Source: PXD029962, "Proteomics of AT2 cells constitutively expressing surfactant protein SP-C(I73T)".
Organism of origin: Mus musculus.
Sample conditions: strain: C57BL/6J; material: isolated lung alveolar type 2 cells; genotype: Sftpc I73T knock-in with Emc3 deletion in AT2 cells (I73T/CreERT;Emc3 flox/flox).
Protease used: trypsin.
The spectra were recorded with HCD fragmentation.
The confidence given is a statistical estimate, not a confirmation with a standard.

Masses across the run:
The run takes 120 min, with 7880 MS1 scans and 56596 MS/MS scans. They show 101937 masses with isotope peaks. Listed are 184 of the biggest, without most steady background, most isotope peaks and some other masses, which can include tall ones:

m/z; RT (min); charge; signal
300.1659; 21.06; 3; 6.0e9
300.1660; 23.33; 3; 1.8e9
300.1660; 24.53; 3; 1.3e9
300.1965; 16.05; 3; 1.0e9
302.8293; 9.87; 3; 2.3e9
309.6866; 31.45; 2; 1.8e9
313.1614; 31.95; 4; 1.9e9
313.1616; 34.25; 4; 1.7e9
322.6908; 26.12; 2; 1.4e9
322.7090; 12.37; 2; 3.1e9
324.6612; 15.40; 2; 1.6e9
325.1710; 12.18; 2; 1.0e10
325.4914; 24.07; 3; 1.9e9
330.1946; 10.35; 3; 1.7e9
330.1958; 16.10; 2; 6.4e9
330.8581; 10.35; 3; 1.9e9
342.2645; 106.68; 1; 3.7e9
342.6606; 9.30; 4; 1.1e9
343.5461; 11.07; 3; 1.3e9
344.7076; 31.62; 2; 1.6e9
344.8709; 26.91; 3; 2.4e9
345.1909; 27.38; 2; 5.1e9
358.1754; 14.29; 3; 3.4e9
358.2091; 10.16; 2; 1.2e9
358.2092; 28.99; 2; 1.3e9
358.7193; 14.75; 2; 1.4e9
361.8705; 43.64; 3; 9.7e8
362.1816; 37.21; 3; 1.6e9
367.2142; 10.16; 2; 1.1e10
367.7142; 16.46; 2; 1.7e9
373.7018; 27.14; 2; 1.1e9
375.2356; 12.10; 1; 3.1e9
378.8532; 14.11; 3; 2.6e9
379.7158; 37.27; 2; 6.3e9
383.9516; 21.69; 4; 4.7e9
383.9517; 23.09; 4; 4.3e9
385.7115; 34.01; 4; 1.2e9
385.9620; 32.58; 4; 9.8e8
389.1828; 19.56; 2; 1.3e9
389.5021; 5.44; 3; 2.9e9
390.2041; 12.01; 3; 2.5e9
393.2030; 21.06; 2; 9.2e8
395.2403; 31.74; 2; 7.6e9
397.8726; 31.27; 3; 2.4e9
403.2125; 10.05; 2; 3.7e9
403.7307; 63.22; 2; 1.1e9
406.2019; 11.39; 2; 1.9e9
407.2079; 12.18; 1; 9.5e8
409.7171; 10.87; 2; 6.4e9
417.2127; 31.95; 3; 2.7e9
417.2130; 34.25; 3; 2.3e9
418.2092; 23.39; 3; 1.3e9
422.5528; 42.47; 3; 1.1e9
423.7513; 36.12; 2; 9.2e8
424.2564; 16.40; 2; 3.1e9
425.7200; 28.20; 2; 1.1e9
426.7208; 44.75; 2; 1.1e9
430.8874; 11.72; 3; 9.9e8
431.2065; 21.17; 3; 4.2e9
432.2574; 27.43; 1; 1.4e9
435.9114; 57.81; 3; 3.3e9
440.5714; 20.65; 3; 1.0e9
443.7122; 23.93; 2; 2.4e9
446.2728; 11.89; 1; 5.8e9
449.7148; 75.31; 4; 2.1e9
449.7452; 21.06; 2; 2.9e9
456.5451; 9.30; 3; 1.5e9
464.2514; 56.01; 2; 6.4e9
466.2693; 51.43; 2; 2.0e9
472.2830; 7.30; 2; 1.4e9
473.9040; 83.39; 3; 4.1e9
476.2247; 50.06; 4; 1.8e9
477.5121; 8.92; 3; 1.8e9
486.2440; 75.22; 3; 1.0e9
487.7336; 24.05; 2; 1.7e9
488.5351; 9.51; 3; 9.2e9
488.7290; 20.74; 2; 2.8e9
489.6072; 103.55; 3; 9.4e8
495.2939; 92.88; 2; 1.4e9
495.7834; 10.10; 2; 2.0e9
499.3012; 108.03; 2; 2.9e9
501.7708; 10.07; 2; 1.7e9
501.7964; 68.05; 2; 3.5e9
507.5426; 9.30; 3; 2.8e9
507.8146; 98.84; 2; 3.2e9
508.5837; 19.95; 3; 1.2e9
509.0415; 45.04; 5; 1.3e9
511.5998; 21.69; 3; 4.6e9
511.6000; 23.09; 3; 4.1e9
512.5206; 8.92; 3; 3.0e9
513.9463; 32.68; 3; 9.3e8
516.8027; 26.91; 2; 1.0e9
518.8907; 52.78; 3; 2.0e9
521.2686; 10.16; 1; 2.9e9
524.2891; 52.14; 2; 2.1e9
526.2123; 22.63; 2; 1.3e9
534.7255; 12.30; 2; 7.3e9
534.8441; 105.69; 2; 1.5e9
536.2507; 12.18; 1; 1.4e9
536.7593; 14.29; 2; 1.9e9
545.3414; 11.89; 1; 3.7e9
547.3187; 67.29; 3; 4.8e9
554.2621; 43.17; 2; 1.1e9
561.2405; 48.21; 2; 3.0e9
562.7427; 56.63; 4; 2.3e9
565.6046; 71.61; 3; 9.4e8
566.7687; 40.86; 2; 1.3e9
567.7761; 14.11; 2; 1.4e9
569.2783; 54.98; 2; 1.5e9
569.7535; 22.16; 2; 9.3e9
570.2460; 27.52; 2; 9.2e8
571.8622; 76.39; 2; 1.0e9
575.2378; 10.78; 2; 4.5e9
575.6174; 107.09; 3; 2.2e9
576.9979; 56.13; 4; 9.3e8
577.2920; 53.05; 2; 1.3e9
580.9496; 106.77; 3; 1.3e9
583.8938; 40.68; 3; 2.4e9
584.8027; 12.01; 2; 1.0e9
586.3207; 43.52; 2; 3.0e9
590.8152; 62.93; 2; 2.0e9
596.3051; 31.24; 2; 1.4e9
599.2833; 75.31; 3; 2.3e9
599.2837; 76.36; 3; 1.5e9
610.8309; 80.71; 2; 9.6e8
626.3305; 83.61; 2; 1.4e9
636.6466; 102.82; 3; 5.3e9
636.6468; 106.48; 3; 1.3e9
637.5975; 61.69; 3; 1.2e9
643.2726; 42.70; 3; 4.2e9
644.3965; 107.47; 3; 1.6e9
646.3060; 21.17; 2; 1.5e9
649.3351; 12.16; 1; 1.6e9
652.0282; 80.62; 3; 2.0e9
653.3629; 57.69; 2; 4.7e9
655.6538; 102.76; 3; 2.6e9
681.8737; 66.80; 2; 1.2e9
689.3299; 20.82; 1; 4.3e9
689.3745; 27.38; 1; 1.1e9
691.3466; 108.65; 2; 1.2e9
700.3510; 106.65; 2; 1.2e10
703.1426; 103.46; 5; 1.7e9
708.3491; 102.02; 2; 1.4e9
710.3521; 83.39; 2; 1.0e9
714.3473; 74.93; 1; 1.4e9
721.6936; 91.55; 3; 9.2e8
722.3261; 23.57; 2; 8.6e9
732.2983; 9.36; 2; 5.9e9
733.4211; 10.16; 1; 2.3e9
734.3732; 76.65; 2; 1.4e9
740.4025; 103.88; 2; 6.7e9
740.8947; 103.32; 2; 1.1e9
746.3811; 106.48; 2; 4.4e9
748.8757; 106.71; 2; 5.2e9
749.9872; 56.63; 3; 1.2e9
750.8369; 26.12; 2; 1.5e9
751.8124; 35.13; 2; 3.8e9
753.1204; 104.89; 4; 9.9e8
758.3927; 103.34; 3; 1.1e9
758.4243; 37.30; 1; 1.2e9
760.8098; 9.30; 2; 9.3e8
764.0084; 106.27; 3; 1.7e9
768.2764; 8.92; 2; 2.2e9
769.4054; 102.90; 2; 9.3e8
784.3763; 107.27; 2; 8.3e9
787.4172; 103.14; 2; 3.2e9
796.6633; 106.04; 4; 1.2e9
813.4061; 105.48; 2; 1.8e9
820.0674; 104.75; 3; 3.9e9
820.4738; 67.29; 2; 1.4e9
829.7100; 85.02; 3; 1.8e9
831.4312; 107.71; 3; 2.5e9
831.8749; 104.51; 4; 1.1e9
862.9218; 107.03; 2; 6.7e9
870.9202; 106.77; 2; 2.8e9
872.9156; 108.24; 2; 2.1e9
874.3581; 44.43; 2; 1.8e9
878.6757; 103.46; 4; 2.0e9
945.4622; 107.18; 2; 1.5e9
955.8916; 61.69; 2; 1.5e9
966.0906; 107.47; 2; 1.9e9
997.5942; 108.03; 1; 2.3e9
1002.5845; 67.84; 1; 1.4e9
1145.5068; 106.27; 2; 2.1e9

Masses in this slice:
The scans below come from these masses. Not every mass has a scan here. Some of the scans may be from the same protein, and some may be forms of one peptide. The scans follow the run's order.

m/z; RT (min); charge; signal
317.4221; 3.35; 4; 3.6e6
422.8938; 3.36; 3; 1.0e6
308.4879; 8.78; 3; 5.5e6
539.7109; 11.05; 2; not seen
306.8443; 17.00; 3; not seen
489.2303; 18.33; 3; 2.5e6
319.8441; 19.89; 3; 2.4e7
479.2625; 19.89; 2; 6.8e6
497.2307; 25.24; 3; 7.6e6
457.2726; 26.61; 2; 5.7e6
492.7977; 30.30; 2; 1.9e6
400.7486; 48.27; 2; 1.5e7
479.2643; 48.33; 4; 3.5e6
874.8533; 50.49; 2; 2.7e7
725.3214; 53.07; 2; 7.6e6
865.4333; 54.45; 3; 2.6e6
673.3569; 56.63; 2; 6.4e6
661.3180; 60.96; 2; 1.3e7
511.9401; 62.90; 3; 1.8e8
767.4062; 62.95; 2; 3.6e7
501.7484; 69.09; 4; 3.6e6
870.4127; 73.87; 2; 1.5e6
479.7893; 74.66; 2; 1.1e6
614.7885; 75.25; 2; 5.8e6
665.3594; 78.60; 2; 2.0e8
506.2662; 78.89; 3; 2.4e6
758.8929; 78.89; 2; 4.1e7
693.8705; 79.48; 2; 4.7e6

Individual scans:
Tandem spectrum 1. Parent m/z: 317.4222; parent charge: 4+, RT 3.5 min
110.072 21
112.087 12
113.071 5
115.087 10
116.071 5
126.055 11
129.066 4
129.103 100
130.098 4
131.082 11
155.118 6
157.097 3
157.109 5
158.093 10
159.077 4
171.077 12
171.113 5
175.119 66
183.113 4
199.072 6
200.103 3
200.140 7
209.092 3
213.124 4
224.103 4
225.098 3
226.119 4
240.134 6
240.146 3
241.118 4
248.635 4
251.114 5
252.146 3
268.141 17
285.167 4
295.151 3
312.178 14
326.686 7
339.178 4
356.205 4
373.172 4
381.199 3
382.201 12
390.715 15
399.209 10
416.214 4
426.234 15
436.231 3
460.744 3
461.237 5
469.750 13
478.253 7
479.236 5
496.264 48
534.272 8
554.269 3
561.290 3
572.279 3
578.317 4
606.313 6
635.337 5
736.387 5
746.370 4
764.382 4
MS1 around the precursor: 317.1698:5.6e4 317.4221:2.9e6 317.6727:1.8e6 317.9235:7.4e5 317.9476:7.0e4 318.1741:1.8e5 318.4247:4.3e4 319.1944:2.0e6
Identified fragments: 175.119 [y1] | 496.264 [y4] | 110.072 [imm(H)] | 426.234 [y7 2+] | 390.715 [y6 2+] | 312.178 [y2] | 469.750 [y8 2+] | 382.201 [y6-NH3 2+] | 112.087 [imm(R-NH3)] | 131.082 [int. SA-CO] | 399.209 [y3] | 158.093 [y1-NH3] | 534.272 [y9 2+] | 326.686 [y5 2+] | 478.253 [b9 2+] | 200.140 [b2] | 461.237 [y8-NH3 2+] | 479.236 [y4-NH3] | 635.337 [y5-NH3] | 157.109 [y1-H2O] | 356.205 [int. AQR] | 183.113 [b2-NH3] | 159.077 [int. SA] | 248.635 [y4 2+] | 416.214 [b4] | 285.167 [int. QR] | 200.103 [int. AQ] | 225.098 [int. SH] | 381.199 [y3-H2O] | 295.151 [y2-NH3] | 460.744 [y8-H2O 2+]
ID: AKESAQRPSHR (98%)
Source protein: Carboxylesterase 1D (Ces1d, Q8VCT4)

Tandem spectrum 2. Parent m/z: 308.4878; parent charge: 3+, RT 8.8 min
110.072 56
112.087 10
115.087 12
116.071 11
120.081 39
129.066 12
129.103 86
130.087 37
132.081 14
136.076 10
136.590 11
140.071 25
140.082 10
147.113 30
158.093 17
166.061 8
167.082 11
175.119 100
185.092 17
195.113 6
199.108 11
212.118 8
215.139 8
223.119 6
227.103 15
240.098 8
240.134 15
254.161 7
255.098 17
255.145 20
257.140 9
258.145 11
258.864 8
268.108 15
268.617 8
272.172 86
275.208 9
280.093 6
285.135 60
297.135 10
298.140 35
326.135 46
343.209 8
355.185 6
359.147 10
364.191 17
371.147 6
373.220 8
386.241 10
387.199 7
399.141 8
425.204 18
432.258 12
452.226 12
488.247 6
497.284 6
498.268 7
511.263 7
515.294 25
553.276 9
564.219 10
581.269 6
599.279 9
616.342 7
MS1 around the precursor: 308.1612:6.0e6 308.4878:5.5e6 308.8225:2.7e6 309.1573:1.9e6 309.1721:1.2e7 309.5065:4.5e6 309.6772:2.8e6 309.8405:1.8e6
Identified fragments: 175.119 [y1] | 272.172 [y2] | 120.081 [imm(F)] | 255.145 [y2-NH3] | 158.093 [y1-NH3] | 136.590 [y2 2+] | 112.087 [imm(R-NH3)] | 373.220 [y3] | 254.161 [y2-H2O] | 488.247 [y4]
ID: KFC(cam)DTPR (90%)
Source protein: Chondroitin sulfate proteoglycan 5 (Cspg5, Q71M36)

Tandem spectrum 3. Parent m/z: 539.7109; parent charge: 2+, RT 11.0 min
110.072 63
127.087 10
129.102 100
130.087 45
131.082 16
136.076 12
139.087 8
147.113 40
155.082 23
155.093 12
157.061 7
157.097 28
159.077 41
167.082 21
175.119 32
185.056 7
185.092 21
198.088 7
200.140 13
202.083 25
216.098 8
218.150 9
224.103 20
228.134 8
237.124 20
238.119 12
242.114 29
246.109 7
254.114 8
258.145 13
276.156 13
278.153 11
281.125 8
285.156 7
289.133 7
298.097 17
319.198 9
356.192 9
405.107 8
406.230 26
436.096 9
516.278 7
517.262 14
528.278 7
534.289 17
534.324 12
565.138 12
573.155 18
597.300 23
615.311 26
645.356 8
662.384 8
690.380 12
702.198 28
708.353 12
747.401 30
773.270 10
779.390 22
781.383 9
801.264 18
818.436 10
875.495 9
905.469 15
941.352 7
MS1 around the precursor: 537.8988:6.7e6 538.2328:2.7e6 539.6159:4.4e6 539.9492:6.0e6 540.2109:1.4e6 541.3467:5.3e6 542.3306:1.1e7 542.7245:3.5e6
Identified fragments: 129.102 [y1-H2O] | 110.072 [imm(H)] | 130.087 [y1-NH3] | 147.113 [y1] | 702.198 [b5] | 573.155 [b4] | 801.264 [b6] | 298.097 [b2] | 565.138 [int. C(cam)C(cam)DE] | 278.153 [y2] | 773.270 [a6] | 436.096 [int. C(cam)C(cam)D] | 405.107 [int. C(cam)DE] | 941.352 [y7]
ID: HC(cam)C(cam)DEVMK (99%)
Source protein: Rhotekin (Rtkn, Q8C6B2)

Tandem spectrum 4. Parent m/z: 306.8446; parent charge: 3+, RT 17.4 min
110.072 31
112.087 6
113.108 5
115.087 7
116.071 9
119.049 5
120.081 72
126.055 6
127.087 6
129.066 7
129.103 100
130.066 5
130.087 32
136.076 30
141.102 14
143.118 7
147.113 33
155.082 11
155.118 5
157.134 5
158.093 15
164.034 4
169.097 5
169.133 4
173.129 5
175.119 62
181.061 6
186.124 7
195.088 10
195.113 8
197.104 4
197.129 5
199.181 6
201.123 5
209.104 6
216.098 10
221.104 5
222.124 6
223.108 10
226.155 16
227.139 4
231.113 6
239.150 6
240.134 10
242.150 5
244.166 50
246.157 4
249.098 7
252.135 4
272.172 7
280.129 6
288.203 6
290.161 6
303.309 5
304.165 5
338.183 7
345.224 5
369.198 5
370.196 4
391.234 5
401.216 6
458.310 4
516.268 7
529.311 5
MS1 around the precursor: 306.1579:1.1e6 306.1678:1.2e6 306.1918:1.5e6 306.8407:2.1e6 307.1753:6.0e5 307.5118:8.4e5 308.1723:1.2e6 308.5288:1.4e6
Identified fragments: 175.119 [y1] | 158.093 [y1-NH3] | 231.113 [b4 2+] | 112.087 [imm(R-NH3)] | 345.224 [y3] | 458.310 [y4]
ID: KATC(cam)LLGR (30%); alternatively LSQMLTPK at M+1 (15%)
Different peptides fit this precursor.
Source protein: Follistatin (Fst, P47931), if the peptide is right

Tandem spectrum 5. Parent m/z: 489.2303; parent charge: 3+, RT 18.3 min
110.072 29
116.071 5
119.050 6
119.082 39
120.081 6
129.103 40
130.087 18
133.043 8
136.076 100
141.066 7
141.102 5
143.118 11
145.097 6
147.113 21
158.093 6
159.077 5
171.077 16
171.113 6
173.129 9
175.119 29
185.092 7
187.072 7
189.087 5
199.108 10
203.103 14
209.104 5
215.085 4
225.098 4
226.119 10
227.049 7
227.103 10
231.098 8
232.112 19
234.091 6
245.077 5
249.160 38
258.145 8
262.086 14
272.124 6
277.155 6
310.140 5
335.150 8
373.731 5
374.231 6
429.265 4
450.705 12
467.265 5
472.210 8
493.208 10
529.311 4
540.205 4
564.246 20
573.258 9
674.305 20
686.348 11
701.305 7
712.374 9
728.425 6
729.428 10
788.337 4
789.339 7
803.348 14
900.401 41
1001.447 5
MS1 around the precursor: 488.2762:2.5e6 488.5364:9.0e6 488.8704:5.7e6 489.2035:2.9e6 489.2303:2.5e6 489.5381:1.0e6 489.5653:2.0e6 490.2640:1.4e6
Identified fragments: 136.076 [imm(Y)] | 900.401 [y7] | 249.160 [a2] | 110.072 [imm(H)] | 175.119 [y1] | 674.305 [y5] | 171.077 [int. ST-H2O] | 803.348 [y6] | 203.103 [int. TT] | 450.705 [y7 2+] | 227.103 [int. PE] | 199.108 [int. TP] | 573.258 [y4] | 335.150 [y2] | 472.210 [y3] | 133.043 [imm(C(cam))] | 231.098 [int. ET] | 185.092 [int. TT-H2O] | 158.093 [y1-NH3] | 277.155 [b2] | 171.113 [int. TP-CO] | 189.087 [int. ST] | 1001.447 [y8]
ID: YLSTTPETTHC(cam)R (99%)
Source protein: Zinc finger and BTB domain-containing protein 20 (Zbtb20, Q8K0L9)
Likely co-fragmented peptide: TC(cam)VADESHAGC(cam)EK/3 at m/z 488.54, with 147.113 [y1] | 262.086 [b2] | 493.208 [y4] | 564.246 [y5] | 701.305 [y6] | 788.337 [y7]

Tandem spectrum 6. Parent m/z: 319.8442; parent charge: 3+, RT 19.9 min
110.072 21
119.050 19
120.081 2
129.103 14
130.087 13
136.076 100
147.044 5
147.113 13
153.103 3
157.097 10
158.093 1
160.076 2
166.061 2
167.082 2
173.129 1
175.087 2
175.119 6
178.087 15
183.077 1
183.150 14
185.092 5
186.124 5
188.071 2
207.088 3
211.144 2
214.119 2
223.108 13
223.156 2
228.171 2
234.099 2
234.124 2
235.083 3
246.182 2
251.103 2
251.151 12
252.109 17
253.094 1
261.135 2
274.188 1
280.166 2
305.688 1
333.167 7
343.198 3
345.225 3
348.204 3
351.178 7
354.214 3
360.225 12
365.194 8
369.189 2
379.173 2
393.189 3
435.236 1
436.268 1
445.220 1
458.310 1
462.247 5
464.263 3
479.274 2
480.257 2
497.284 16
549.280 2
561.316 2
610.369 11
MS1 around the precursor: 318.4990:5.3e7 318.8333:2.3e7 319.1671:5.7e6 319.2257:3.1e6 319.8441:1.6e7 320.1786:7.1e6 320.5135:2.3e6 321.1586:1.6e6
Identified fragments: 136.076 [imm(Y)] | 110.072 [imm(H)] | 252.109 [int. HN] | 497.284 [y4] | 183.150 [int. PL-CO] | 129.103 [y1-H2O] | 130.087 [y1-NH3] | 223.108 [a2] | 147.113 [y1] | 360.225 [y3] | 251.151 [int. LH] | 610.369 [y5] | 157.097 [int. SP-CO] | 365.194 [int. LHN] | 351.178 [int. HNV] | 185.092 [int. SP] | 186.124 [int. NV-CO] | 462.247 [int. PLHN] | 464.263 [int. LHNV] | 343.198 [y3-NH3] | 348.204 [int. PLH] | 354.214 [y6 2+] | 167.082 [int. SP-H2O] | 211.144 [int. PL] | 480.257 [y4-NH3] | 246.182 [y2] | 214.119 [int. NV] | 561.316 [int. PLHNV] | 251.103 [b2] | 223.156 [int. LH-CO] | 479.274 [y4-H2O] | 228.171 [y2-H2O] | 435.236 [int. SPLH] | 305.688 [y5 2+]
ID: YSPLHNVK (99%)
Source protein: Prolyl endopeptidase (Prep, Q9QUR6)

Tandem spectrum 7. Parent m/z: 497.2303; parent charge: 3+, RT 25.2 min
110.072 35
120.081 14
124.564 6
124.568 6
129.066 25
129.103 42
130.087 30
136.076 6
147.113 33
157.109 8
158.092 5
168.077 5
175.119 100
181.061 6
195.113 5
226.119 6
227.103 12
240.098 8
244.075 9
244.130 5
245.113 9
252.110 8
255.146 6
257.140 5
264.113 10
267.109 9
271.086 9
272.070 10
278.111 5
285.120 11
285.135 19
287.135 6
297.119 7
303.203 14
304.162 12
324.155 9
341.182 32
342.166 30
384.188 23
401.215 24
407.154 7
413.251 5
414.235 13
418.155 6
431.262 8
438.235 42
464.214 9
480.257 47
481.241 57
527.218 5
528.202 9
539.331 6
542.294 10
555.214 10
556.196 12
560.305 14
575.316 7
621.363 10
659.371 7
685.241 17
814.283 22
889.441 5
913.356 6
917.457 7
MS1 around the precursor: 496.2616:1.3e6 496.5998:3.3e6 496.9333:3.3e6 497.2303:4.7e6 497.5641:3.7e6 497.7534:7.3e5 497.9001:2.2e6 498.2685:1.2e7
Identified fragments: 129.103 [y1-H2O] | 110.072 [imm(H)] | 147.113 [y1] | 130.087 [y1-NH3] | 814.283 [b6-NH3] | 685.241 [b5-NH3] | 560.305 [y5] | 120.081 [imm(F)] | 303.203 [y3] | 414.235 [y4-NH3] | 556.196 [b4-NH3] | 272.070 [b2-NH3] | 555.214 [b4-H2O] | 542.294 [y5-H2O] | 271.086 [b2-H2O] | 431.262 [y4] | 407.154 [b6-H2O 2+] | 659.371 [y6] | 917.457 [y8] | 418.155 [b3-H2O] | 913.356 [b7-NH3] | 278.111 [b4-H2O 2+] | 413.251 [y4-H2O]
ID: QC(cam)FHEEVEQGVK (99%)
Source protein: Transmembrane emp24 domain-containing protein 3 (Tmed3, Q78IS1)

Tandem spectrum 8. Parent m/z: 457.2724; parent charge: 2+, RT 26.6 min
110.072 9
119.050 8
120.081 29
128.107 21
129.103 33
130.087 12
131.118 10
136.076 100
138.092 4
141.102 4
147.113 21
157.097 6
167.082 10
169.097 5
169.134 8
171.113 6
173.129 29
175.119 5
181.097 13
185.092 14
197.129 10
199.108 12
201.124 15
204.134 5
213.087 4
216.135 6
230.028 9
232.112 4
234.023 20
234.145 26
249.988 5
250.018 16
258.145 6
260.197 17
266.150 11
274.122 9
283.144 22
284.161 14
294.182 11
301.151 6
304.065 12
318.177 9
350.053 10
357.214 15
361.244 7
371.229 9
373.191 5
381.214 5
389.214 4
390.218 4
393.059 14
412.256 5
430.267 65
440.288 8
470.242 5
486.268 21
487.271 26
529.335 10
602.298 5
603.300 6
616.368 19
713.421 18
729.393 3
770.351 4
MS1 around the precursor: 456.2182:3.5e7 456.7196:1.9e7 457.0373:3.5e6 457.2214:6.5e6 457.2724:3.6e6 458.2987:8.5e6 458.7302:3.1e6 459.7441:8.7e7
Identified fragments: 430.267 [y4] | 129.103 [y1-H2O] | 173.129 [a2] | 234.145 [y2] | 147.113 [y1] | 616.368 [y6] | 713.421 [y7] | 357.214 [y7 2+] | 201.124 [b2] | 284.161 [int. PSV] | 130.087 [y1-NH3] | 266.150 [int. PSV-H2O] | 529.335 [y5] | 216.135 [y2-H2O] | 412.256 [y4-H2O] | 381.214 [int. PSVP]
ID: VTPSVPVSK (99%)
Source protein: Lipopolysaccharide-responsive and beige-like anchor protein (Lrba, Q9ESE1)

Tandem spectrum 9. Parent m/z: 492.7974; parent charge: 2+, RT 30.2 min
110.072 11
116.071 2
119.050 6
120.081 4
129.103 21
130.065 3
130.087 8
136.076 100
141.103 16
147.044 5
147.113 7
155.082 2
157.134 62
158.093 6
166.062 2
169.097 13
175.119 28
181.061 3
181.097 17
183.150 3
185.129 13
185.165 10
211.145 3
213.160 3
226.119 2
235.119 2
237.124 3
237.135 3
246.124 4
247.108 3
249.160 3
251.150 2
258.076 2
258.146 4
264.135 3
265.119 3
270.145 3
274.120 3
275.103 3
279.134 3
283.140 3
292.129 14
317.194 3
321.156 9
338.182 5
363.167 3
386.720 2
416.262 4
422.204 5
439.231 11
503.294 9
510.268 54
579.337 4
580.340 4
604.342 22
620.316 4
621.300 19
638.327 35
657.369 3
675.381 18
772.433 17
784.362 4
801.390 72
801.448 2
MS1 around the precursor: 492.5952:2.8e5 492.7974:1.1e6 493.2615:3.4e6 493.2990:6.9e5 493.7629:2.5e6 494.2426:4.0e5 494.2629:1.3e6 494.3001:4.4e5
Identified fragments: 175.119 [y1] | 604.342 [y6] | 675.381 [y7] | 772.433 [y8] | 185.165 [a2] | 503.294 [y5] | 158.093 [y1-NH3] | 416.262 [y4] | 317.194 [y3] | 213.160 [b2] | 657.369 [y7-H2O] | 386.720 [y8 2+]
ID: LVPATSVAAR (99%)
Source protein: Family with sequence similarity 98, member C (Fam98c, E9PYD1)

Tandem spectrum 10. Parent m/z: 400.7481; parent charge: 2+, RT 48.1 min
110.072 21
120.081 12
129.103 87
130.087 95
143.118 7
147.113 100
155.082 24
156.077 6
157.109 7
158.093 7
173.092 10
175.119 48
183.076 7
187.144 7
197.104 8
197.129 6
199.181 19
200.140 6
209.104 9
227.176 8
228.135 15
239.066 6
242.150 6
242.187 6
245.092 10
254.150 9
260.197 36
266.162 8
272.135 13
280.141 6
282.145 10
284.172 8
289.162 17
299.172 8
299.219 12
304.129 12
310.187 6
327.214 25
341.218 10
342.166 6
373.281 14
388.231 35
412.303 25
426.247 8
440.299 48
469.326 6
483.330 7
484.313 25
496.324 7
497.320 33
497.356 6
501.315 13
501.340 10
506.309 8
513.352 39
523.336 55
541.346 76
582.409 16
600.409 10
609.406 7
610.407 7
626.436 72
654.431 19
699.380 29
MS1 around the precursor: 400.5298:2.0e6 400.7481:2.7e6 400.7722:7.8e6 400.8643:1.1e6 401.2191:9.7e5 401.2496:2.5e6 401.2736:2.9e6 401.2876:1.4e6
Identified fragments: 147.113 [y1] | 130.087 [y1-NH3] | 129.103 [y1-H2O] | 260.197 [y2] | 484.313 [y4-NH3] | 373.281 [y3] | 173.092 [a2] | 501.340 [y4] | 600.409 [y5] | 282.145 [b3-H2O] | 341.218 [int. VQL] | 299.172 [int. AVQ] | 183.076 [b2-H2O] | 483.330 [y4-H2O] | 242.187 [y2-H2O]
ID: EAVQLLK (90%)

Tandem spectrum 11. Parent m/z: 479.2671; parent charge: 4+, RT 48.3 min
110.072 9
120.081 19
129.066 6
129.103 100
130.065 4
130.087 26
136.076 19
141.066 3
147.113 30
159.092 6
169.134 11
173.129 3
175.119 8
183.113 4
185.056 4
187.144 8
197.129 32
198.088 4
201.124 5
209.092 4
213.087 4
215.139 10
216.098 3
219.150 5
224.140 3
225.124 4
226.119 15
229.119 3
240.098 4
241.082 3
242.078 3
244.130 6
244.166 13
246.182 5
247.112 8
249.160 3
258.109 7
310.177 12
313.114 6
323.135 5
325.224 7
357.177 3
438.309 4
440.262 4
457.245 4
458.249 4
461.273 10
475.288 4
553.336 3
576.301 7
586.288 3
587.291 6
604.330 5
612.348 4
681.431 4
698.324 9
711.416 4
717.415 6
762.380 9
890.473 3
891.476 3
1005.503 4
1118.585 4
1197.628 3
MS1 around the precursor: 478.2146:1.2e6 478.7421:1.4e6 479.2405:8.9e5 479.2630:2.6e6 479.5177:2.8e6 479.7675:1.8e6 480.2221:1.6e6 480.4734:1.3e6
Identified fragments: 129.103 [y1-H2O] | 147.113 [y1] | 130.087 [y1-NH3] | 461.273 [y5] | 762.380 [y7] | 325.224 [int. KPV] | 576.301 [y6] | 159.092 [imm(W)] | 246.182 [y2] | 201.124 [a2] | 438.309 [int. PVKI] | 1118.585 [y10] | 1005.503 [y9] | 198.088 [int. GSA-H2O] | 681.431 [int. PVKIDK] | 553.336 [int. PVKID] | 229.119 [b2] | 216.098 [int. GSA] | 891.476 [y8 iso1] | 890.473 [y8]
ID: IDDKPVKIDKWDGSAVK (99%)
Source protein: Signal peptidase complex subunit 2 (Spcs2, Q9CYN2)

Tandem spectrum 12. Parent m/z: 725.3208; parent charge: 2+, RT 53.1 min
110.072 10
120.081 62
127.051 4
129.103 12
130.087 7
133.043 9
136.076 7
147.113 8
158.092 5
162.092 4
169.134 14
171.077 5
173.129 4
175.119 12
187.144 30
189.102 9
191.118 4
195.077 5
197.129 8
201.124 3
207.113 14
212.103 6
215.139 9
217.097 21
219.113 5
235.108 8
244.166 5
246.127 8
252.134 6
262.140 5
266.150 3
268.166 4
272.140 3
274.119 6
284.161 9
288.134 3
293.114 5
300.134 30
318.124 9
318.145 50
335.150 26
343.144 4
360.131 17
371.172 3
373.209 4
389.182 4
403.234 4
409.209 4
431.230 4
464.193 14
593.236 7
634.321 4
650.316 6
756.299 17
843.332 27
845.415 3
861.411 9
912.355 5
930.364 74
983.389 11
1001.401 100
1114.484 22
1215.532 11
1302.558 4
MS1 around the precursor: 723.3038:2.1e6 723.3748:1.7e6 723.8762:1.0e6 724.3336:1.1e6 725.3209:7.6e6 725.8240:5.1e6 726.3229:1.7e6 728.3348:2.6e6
Identified fragments: 1001.401 [y8] | 930.364 [y7] | 120.081 [imm(F)] | 318.145 [b3-H2O] | 187.144 [int. TI-CO] | 843.332 [y6] | 335.150 [y2] | 1114.484 [y9] | 217.097 [b2-H2O] | 756.299 [y5] | 464.193 [y3] | 207.113 [a2] | 175.119 [y1] | 1215.532 [y10] | 983.389 [y8-H2O] | 133.043 [imm(C(cam))] | 318.124 [y2-NH3] | 215.139 [int. TI] | 197.129 [int. TI-H2O] | 235.108 [b2] | 136.076 [imm(Y)] | 593.236 [y4] | 158.092 [y1-NH3] | 912.355 [y7-H2O] | 293.114 [int. YE] | 431.230 [b4-H2O] | 1302.558 [y11] | 373.209 [int. STIA]
ID: FSTIASSYEEC(cam)R (99%)
Source protein: Dipeptidyl peptidase 3 (Dpp3, Q99KK7)

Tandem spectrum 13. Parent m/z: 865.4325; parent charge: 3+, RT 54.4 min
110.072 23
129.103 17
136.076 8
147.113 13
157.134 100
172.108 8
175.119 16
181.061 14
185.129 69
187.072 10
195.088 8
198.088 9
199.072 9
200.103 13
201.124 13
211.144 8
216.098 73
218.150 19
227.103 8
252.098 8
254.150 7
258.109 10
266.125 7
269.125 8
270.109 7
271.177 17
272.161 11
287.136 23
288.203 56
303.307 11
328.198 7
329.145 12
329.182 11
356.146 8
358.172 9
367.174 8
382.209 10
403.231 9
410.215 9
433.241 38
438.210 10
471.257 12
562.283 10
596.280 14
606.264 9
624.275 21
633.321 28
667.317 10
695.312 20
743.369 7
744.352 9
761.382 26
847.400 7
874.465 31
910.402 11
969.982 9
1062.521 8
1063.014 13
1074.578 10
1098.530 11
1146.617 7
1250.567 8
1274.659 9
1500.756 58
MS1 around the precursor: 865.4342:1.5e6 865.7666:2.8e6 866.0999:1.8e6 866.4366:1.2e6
Identified fragments: 157.134 [a2] | 216.098 [int. SQ] | 185.129 [b2] | 1500.756 [y14] | 433.241 [y4] | 874.465 [y8] | 633.321 [y6] | 761.382 [y7] | 287.136 [int. SQA] | 110.072 [imm(H)] | 218.150 [y2] | 129.103 [y1-H2O] | 1063.014 [y21 2+ iso1] | 147.113 [y1] | 200.103 [int. QA] | 201.124 [y2-NH3] | 329.145 [int. QAE] | 471.257 [b5] | 272.161 [b3] | 329.182 [y3-NH3] | 562.283 [y5] | 1074.578 [y10] | 258.109 [int. AGE] | 187.072 [int. GE] | 382.209 [b4-H2O] | 1274.659 [y12] | 198.088 [int. SQ-H2O] | 744.352 [y7-NH3] | 269.125 [int. SQA-H2O] | 172.108 [int. QA-CO] | 356.146 [int. PEE] | 195.088 [int. GH] | 367.174 [int. TAGH] | 1062.521 [y21 2+] | 227.103 [int. PE] | 254.150 [b3-H2O] | 328.198 [y3-H2O] | 743.369 [y7-H2O] | 266.125 [int. AGH]
ID: ALSQAGEATAGHPEEATVIQAESQAK (99%)
Source protein: A-kinase anchor protein 5 (Akap5, D3YVF0)

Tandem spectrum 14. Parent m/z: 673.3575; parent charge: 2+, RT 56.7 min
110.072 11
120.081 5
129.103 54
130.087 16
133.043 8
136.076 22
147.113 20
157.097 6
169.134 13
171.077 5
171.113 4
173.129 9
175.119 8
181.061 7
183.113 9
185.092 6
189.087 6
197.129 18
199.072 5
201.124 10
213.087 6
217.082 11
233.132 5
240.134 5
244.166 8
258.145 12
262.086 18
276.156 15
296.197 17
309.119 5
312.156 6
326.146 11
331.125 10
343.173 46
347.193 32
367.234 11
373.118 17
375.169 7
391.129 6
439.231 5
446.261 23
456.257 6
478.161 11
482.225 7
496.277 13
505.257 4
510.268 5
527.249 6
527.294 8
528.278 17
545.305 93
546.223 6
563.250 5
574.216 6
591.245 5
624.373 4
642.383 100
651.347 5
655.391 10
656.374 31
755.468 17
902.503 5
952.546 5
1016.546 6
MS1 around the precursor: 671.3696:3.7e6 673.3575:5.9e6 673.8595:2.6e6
Identified fragments: 642.383 [y6] | 129.103 [y1-H2O] | 347.193 [y3] | 446.261 [y4] | 147.113 [y1] | 373.118 [int. ENM(ox)-H2O] | 755.468 [y7] | 296.197 [int. PVV] | 130.087 [y1-NH3] | 276.156 [y2] | 496.277 [int. PVVAE] | 258.145 [y2-H2O] | 478.161 [int. SENM(ox)] | 367.234 [int. PVVA] | 201.124 [b2] | 331.125 [int. SEN] | 183.113 [b2-H2O] | 173.129 [a2] | 375.169 [int. NM(ox)I] | 1016.546 [y9] | 391.129 [int. ENM(ox)] | 574.216 [b5-NH3] | 527.249 [b5-CH4SO] | 312.156 [b3-H2O] | 952.546 [y9-CH4SO] | 563.250 [a5] | 591.245 [b5] | 902.503 [y8] | 624.373 [y6-H2O]
ID: ISENM(ox)IPVVAEK (99%)
Source protein: Carboxylesterase 1D (Ces1d, Q8VCT4)

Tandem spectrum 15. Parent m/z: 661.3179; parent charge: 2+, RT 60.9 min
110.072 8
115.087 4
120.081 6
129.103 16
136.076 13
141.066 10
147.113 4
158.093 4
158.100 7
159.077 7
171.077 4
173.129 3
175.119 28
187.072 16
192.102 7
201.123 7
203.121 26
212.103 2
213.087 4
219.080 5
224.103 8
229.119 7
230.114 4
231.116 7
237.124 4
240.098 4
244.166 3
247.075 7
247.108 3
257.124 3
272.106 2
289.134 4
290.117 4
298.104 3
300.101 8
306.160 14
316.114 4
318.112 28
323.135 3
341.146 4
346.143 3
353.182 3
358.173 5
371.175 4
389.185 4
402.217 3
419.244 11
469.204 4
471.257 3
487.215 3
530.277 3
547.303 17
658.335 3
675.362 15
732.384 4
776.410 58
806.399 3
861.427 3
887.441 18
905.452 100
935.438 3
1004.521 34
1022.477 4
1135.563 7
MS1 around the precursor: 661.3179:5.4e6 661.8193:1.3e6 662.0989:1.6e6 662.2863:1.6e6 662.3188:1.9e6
Identified fragments: 905.452 [y7] | 776.410 [y6] | 1004.521 [y8] | 318.112 [b3] | 175.119 [y1] | 203.121 [int. MV-CO] | 887.441 [y7-H2O] | 547.303 [y4] | 187.072 [b2] | 675.362 [y5] | 306.160 [y2] | 419.244 [y3] | 300.101 [b3-H2O] | 159.077 [a2] | 231.116 [int. MV] | 1135.563 [y9] | 247.075 [int. DM] | 201.123 [int. VE-CO] | 229.119 [int. VE] | 219.080 [int. DM-CO] | 358.173 [int. TQQ] | 158.093 [y1-NH3] | 289.134 [y2-NH3] | 230.114 [int. TQ] | 290.117 [a3] | 658.335 [y5-NH3] | 530.277 [y4-NH3] | 257.124 [int. QQ] | 402.217 [y3-NH3] | 471.257 [int. TQQL] | 346.143 [int. DMV] | 487.215 [int. ETQQ] | 212.103 [int. TQ-H2O]
ID: ADMVETQQLMR (99%)
Source protein: EH domain-containing protein 2 (Ehd2, Q8BH64)

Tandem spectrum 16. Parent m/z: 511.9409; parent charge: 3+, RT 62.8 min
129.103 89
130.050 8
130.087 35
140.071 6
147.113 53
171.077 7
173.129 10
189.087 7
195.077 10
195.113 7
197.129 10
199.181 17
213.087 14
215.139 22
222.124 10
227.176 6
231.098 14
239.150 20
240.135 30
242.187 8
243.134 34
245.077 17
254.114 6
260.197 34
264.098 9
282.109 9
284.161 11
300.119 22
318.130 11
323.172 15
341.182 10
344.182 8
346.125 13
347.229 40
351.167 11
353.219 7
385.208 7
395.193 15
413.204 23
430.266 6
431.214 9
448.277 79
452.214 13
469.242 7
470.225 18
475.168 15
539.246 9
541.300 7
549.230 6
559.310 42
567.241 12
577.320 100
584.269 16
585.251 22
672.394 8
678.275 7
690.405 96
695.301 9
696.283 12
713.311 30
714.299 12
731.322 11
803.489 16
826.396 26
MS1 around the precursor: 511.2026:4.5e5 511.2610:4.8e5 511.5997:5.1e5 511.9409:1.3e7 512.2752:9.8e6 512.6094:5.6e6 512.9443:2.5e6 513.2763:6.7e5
Identified fragments: 577.320 [y5] | 690.405 [y6] | 129.103 [y1-H2O] | 448.277 [y4] | 147.113 [y1] | 559.310 [y5-H2O] | 347.229 [y3] | 130.087 [y1-NH3] | 260.197 [y2] | 243.134 [int. EL] | 713.311 [b6-H2O] | 240.135 [b2-NH3] | 826.396 [b7-H2O] | 300.119 [int. ETS-H2O] | 215.139 [int. EL-CO] | 585.251 [b5-NH3] | 239.150 [b2-H2O] | 470.225 [b4-NH3] | 245.077 [int. ED] | 199.181 [int. LL-CO] | 803.489 [y7] | 584.269 [b5-H2O] | 475.168 [int. TEDE] | 231.098 [int. TE] | 213.087 [int. TE-H2O] | 346.125 [int. TED] | 714.299 [b6-NH3] | 731.322 [b6] | 318.130 [int. ETS] | 341.182 [b3-NH3] | 431.214 [int. LETS] | 242.187 [y2-H2O] | 672.394 [y6-H2O] | 344.182 [int. LET] | 189.087 [int. TS] | 469.242 [b4-H2O] | 171.077 [int. TS-H2O] | 430.266 [y4-H2O] | 227.176 [int. LL]
ID: QKTEDELLETSLK (99%)
Source protein: Carboxylesterase 1D (Ces1d, Q8VCT4)

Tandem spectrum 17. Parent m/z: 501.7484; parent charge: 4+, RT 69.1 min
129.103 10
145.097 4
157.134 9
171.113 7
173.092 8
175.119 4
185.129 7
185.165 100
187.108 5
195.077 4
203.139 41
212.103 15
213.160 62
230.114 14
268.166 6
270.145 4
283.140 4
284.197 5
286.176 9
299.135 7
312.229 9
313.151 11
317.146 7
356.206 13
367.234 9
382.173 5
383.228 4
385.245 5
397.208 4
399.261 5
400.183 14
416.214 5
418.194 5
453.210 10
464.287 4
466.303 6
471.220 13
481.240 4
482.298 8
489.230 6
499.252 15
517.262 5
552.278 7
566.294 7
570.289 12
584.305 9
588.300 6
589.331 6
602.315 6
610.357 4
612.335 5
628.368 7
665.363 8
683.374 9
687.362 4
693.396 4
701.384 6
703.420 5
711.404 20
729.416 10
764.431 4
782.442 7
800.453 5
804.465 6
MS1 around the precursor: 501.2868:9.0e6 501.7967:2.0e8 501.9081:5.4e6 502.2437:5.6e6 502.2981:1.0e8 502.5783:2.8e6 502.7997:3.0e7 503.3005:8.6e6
Identified fragments: no ion series assigned
ID: unassigned

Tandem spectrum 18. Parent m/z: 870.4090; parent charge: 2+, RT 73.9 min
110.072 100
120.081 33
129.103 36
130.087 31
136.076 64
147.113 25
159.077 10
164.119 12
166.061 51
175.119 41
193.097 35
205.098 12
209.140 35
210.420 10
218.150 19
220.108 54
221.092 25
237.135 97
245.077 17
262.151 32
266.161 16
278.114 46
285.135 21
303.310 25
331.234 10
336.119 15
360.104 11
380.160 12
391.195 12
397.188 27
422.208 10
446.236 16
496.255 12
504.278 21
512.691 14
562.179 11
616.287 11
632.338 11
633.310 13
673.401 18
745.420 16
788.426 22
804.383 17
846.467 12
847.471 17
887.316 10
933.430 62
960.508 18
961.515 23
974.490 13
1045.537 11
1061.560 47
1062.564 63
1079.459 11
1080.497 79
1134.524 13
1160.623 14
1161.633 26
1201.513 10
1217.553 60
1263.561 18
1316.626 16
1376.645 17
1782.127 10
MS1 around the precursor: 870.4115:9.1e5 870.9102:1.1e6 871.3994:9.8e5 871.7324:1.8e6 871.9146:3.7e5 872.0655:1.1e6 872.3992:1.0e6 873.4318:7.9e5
Identified fragments: 136.076 [imm(Y)] | 1061.560 [y9] | 175.119 [y1] | 193.097 [a2] | 262.151 [y2] | 221.092 [b2] | 504.278 [y4] | 960.508 [y8] | 745.420 [y6] | 336.119 [b3] | 1160.623 [y10] | 391.195 [y3] | 846.467 [y7] | 632.338 [y5] | 360.104 [int. DDE] | 562.179 [b5-H2O]
ID: YGDDEVTNTLQLESR (99%)
Source protein: Rhotekin (Rtkn, Q8C6B2)

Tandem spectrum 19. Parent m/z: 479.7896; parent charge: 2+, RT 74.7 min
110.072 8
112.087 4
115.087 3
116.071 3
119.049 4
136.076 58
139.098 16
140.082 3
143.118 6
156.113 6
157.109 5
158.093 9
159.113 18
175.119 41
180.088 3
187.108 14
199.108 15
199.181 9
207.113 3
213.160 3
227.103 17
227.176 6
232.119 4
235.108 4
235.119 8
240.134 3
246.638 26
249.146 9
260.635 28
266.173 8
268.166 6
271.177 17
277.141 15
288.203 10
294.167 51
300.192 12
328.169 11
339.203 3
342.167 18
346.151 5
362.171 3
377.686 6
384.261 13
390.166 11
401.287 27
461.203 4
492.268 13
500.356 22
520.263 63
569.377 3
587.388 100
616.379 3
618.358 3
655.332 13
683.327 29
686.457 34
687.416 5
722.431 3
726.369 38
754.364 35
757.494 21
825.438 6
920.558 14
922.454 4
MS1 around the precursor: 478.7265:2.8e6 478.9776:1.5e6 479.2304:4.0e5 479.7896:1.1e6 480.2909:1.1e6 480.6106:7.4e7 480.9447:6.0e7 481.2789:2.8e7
Identified fragments: 175.119 [y1] | 401.287 [y3] | 271.177 [y2-NH3] | 384.261 [y3-NH3] | 288.203 [y2] | 158.093 [y1-NH3] | 157.109 [y1-H2O] | 687.416 [y6] | 112.087 [imm(R-NH3)] | 616.379 [y5]
ID: GTLASQLLR (75%)
Source protein: Family with sequence similarity 98, member C (Fam98c, E9PYD1), if the peptide is right
Likely co-fragmented peptide: RHPEYAVSVLLR/3 at m/z 480.61, with 294.167 [b2] | 500.356 [y4] | 520.263 [b4] | 587.388 [y5] | 683.327 [b5] | 686.457 [y6] | 754.364 [b6] | 757.494 [y7] | 920.558 [y8]

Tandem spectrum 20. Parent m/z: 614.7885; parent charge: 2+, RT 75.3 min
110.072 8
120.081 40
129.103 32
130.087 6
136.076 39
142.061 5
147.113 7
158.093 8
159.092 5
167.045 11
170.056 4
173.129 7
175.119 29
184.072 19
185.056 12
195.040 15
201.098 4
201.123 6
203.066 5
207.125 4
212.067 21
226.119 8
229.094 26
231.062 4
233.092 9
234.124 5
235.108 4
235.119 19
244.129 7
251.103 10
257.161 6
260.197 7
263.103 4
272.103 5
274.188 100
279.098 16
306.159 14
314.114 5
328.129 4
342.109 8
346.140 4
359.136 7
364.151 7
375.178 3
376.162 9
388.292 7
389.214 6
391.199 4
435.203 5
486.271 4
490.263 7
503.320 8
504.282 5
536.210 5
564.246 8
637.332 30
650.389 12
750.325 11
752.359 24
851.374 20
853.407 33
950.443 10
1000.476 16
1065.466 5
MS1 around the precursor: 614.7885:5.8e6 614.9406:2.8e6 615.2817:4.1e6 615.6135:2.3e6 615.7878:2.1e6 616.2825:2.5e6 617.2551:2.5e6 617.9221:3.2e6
Identified fragments: 274.188 [y2] | 120.081 [imm(F)] | 853.407 [y7] | 637.332 [y5] | 175.119 [y1] | 229.094 [b2] | 752.359 [y6] | 212.067 [b2-NH3] | 1000.476 [y8] | 376.162 [b3] | 158.093 [y1-NH3] | 359.136 [b3-NH3] | 490.263 [y4] | 364.151 [int. FTD] | 257.161 [y2-NH3] | 389.214 [y3] | 201.098 [a2] | 263.103 [int. DF] | 235.108 [int. DF-CO] | 346.140 [int. FTD-H2O]
ID: NNFTDFTDVR (99%)
Source protein: Adenosine 5'-monophosphoramidase HINT3 (Hint3, Q9CPS6)

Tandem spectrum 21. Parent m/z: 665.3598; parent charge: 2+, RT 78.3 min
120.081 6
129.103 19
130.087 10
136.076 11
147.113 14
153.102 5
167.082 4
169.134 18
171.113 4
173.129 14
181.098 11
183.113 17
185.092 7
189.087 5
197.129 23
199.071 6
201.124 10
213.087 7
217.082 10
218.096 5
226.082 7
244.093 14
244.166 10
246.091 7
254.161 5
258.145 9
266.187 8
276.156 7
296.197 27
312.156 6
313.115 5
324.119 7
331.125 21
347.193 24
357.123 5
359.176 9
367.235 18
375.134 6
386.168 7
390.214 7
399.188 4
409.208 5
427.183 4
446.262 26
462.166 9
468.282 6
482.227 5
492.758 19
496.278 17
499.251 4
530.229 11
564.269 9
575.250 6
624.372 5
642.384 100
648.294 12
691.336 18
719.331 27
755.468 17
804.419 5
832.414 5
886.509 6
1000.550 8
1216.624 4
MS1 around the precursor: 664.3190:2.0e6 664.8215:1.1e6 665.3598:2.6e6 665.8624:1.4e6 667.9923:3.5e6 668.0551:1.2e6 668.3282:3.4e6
Relative to scan 14, the neutral mass is about 16.00 Da lighter. Shared peaks include that scan's b2, y1, y2, y3, y4, y6 and y7. Moved by the same mass: that scan's b5 to 575.250, y8 to 886.509, y9 to 1000.550.
Identified fragments: 642.384 [y6] | 296.197 [int. PVV] | 446.262 [y4] | 347.193 [y3] | 331.125 [int. SEN] | 129.103 [y1-H2O] | 367.235 [int. PVVA] | 755.468 [y7] | 496.278 [int. PVVAE] | 183.113 [b2-H2O] | 173.129 [a2] | 147.113 [y1] | 130.087 [y1-NH3] | 201.124 [b2] | 462.166 [int. SENM] | 258.145 [y2-H2O] | 359.176 [int. NMI] | 1000.550 [y9] | 276.156 [y2] | 312.156 [b3-H2O] | 375.134 [int. ENM] | 575.250 [b5] | 886.509 [y8] | 313.115 [int. SEN-H2O] | 357.123 [int. ENM-H2O] | 624.372 [y6-H2O] | 1216.624 [y11] | 427.183 [b4-NH3]
ID: ISENMIPVVAEK (99%)
Source protein: Carboxylesterase 1D (Ces1d, Q8VCT4)

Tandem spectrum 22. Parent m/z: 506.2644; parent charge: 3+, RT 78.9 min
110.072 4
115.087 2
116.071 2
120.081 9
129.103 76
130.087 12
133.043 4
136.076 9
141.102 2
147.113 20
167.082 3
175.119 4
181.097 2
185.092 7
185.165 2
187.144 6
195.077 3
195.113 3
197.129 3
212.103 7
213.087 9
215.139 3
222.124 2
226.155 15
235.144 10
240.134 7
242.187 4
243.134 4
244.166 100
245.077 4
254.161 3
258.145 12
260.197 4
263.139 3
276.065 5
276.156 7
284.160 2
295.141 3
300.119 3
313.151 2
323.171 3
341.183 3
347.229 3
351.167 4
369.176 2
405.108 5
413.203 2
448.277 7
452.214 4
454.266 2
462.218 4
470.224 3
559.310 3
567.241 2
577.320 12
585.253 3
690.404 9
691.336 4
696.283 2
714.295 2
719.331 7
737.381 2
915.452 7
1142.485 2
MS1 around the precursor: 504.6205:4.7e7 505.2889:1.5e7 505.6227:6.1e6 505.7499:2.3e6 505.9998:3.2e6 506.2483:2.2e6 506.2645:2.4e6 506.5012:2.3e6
Against scan 16, this peptide measures about 17.03 Da lighter. The peaks in common include scan 16's y1, y2, y3, y4, y5 and y6. Moved by the same mass: scan 16's b6 to 714.295.
Identified fragments: 129.103 [y1-H2O] | 147.113 [y1] | 577.320 [y5] | 130.087 [y1-NH3] | 690.404 [y6] | 240.134 [b2] | 448.277 [y4] | 462.218 [b8-NH3 2+] | 260.197 [y2] | 242.187 [y2-H2O] | 452.214 [b4-H2O] | 559.310 [y5-H2O] | 323.171 [b3-H2O] | 585.253 [b5] | 341.183 [b3] | 347.229 [y3] | 470.224 [b4] | 714.295 [b6] | 222.124 [b2-H2O] | 696.283 [b6-H2O] | 567.241 [b5-H2O]
ID: (pyro)-QKTEDELLETSLK (99%)
Source protein: Carboxylesterase 1D (Ces1d, Q8VCT4)

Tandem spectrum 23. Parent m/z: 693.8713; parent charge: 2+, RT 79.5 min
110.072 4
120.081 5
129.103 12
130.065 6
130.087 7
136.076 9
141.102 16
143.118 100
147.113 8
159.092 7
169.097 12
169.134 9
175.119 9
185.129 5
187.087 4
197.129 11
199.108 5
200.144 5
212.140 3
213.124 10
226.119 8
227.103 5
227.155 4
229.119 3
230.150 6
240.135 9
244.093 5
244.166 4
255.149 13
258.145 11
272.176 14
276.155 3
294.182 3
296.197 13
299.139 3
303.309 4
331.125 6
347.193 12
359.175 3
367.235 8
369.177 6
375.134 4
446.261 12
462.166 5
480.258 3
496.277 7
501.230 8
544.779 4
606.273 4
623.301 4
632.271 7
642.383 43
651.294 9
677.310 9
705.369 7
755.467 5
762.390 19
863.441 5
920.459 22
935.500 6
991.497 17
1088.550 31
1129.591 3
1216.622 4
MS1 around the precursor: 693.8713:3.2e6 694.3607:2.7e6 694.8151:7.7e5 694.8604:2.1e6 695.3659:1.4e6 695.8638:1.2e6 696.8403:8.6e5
Against scan 21, the neutral mass is about 57.02 Da heavier. Recurring here: that scan's y1, y2, y3, y4, y6, y7 and y11. Shifted by that mass: scan 21's b2 to 258.145, b5 to 632.271.
Identified fragments: 143.118 [a1] | 642.383 [y6] | 296.197 [int. PVV] | 446.261 [y4] | 129.103 [y1-H2O] | 347.193 [y3] | 258.145 [b2] | 240.135 [b2-H2O] | 147.113 [y1] | 501.230 [b4] | 367.235 [int. PVVA] | 496.277 [int. PVVAE] | 632.271 [b5] | 130.087 [y1-NH3] | 230.150 [a2] | 369.177 [b3-H2O] | 331.125 [int. SEN] | 755.467 [y7] | 462.166 [int. SENM] | 375.134 [int. ENM] | 1216.622 [y11] | 359.175 [int. NMI] | 276.155 [y2] | 1129.591 [y10]
ID: (cam)-ISENMIPVVAEK (90%)
Source protein: Carboxylesterase 1D (Ces1d, Q8VCT4)

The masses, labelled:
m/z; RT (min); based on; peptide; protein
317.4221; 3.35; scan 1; AKESAQRPSHR; Ces1d
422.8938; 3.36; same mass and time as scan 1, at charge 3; AKESAQRPSHR; Ces1d
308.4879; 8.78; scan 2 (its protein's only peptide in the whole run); KFC(cam)DTPR; Cspg5 (rests on one peptide)
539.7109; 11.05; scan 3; HC(cam)C(cam)DEVMK; Rtkn
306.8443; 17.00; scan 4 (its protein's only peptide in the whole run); KATC(cam)LLGR (only a guess); Fst, if the peptide is right (rests on one peptide)
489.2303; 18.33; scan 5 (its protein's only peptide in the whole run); YLSTTPETTHC(cam)R; Zbtb20 (rests on one peptide)
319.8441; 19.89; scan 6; YSPLHNVK; Prep
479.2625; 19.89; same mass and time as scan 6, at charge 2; YSPLHNVK; Prep
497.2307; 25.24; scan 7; QC(cam)FHEEVEQGVK; Tmed3
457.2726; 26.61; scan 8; VTPSVPVSK; Lrba
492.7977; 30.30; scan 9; LVPATSVAAR; Fam98c
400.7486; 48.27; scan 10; EAVQLLK; -
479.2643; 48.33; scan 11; IDDKPVKIDKWDGSAVK; Spcs2
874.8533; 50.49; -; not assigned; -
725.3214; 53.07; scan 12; FSTIASSYEEC(cam)R; Dpp3
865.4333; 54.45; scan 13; ALSQAGEATAGHPEEATVIQAESQAK; Akap5
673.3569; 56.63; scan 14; ISENM(ox)IPVVAEK; Ces1d
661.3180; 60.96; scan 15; ADMVETQQLMR; Ehd2
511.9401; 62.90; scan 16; QKTEDELLETSLK; Ces1d
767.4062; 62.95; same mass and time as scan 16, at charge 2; QKTEDELLETSLK; Ces1d
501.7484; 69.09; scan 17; not assigned; -
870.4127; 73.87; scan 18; YGDDEVTNTLQLESR; Rtkn
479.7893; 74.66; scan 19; GTLASQLLR (uncertain); Fam98c, if the peptide is right
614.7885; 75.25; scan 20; NNFTDFTDVR; Hint3
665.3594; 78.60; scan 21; ISENMIPVVAEK; Ces1d
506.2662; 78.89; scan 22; (pyro)-QKTEDELLETSLK; Ces1d
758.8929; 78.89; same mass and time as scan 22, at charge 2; (pyro)-QKTEDELLETSLK; Ces1d
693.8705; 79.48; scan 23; (cam)-ISENMIPVVAEK; Ces1d

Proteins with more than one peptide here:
- Scans 1, 14, 16, 21, 22 and 23: 3 peptides of Carboxylesterase 1D (Ces1d, Q8VCT4). These scans cover residues 287-299, 389-400 and 550-560 of its 565 residues.
- Scans 3 and 18: 2 peptides of Rhotekin (Rtkn, Q8C6B2). These scans cover residues 387-401 and 423-430 of its 564 residues.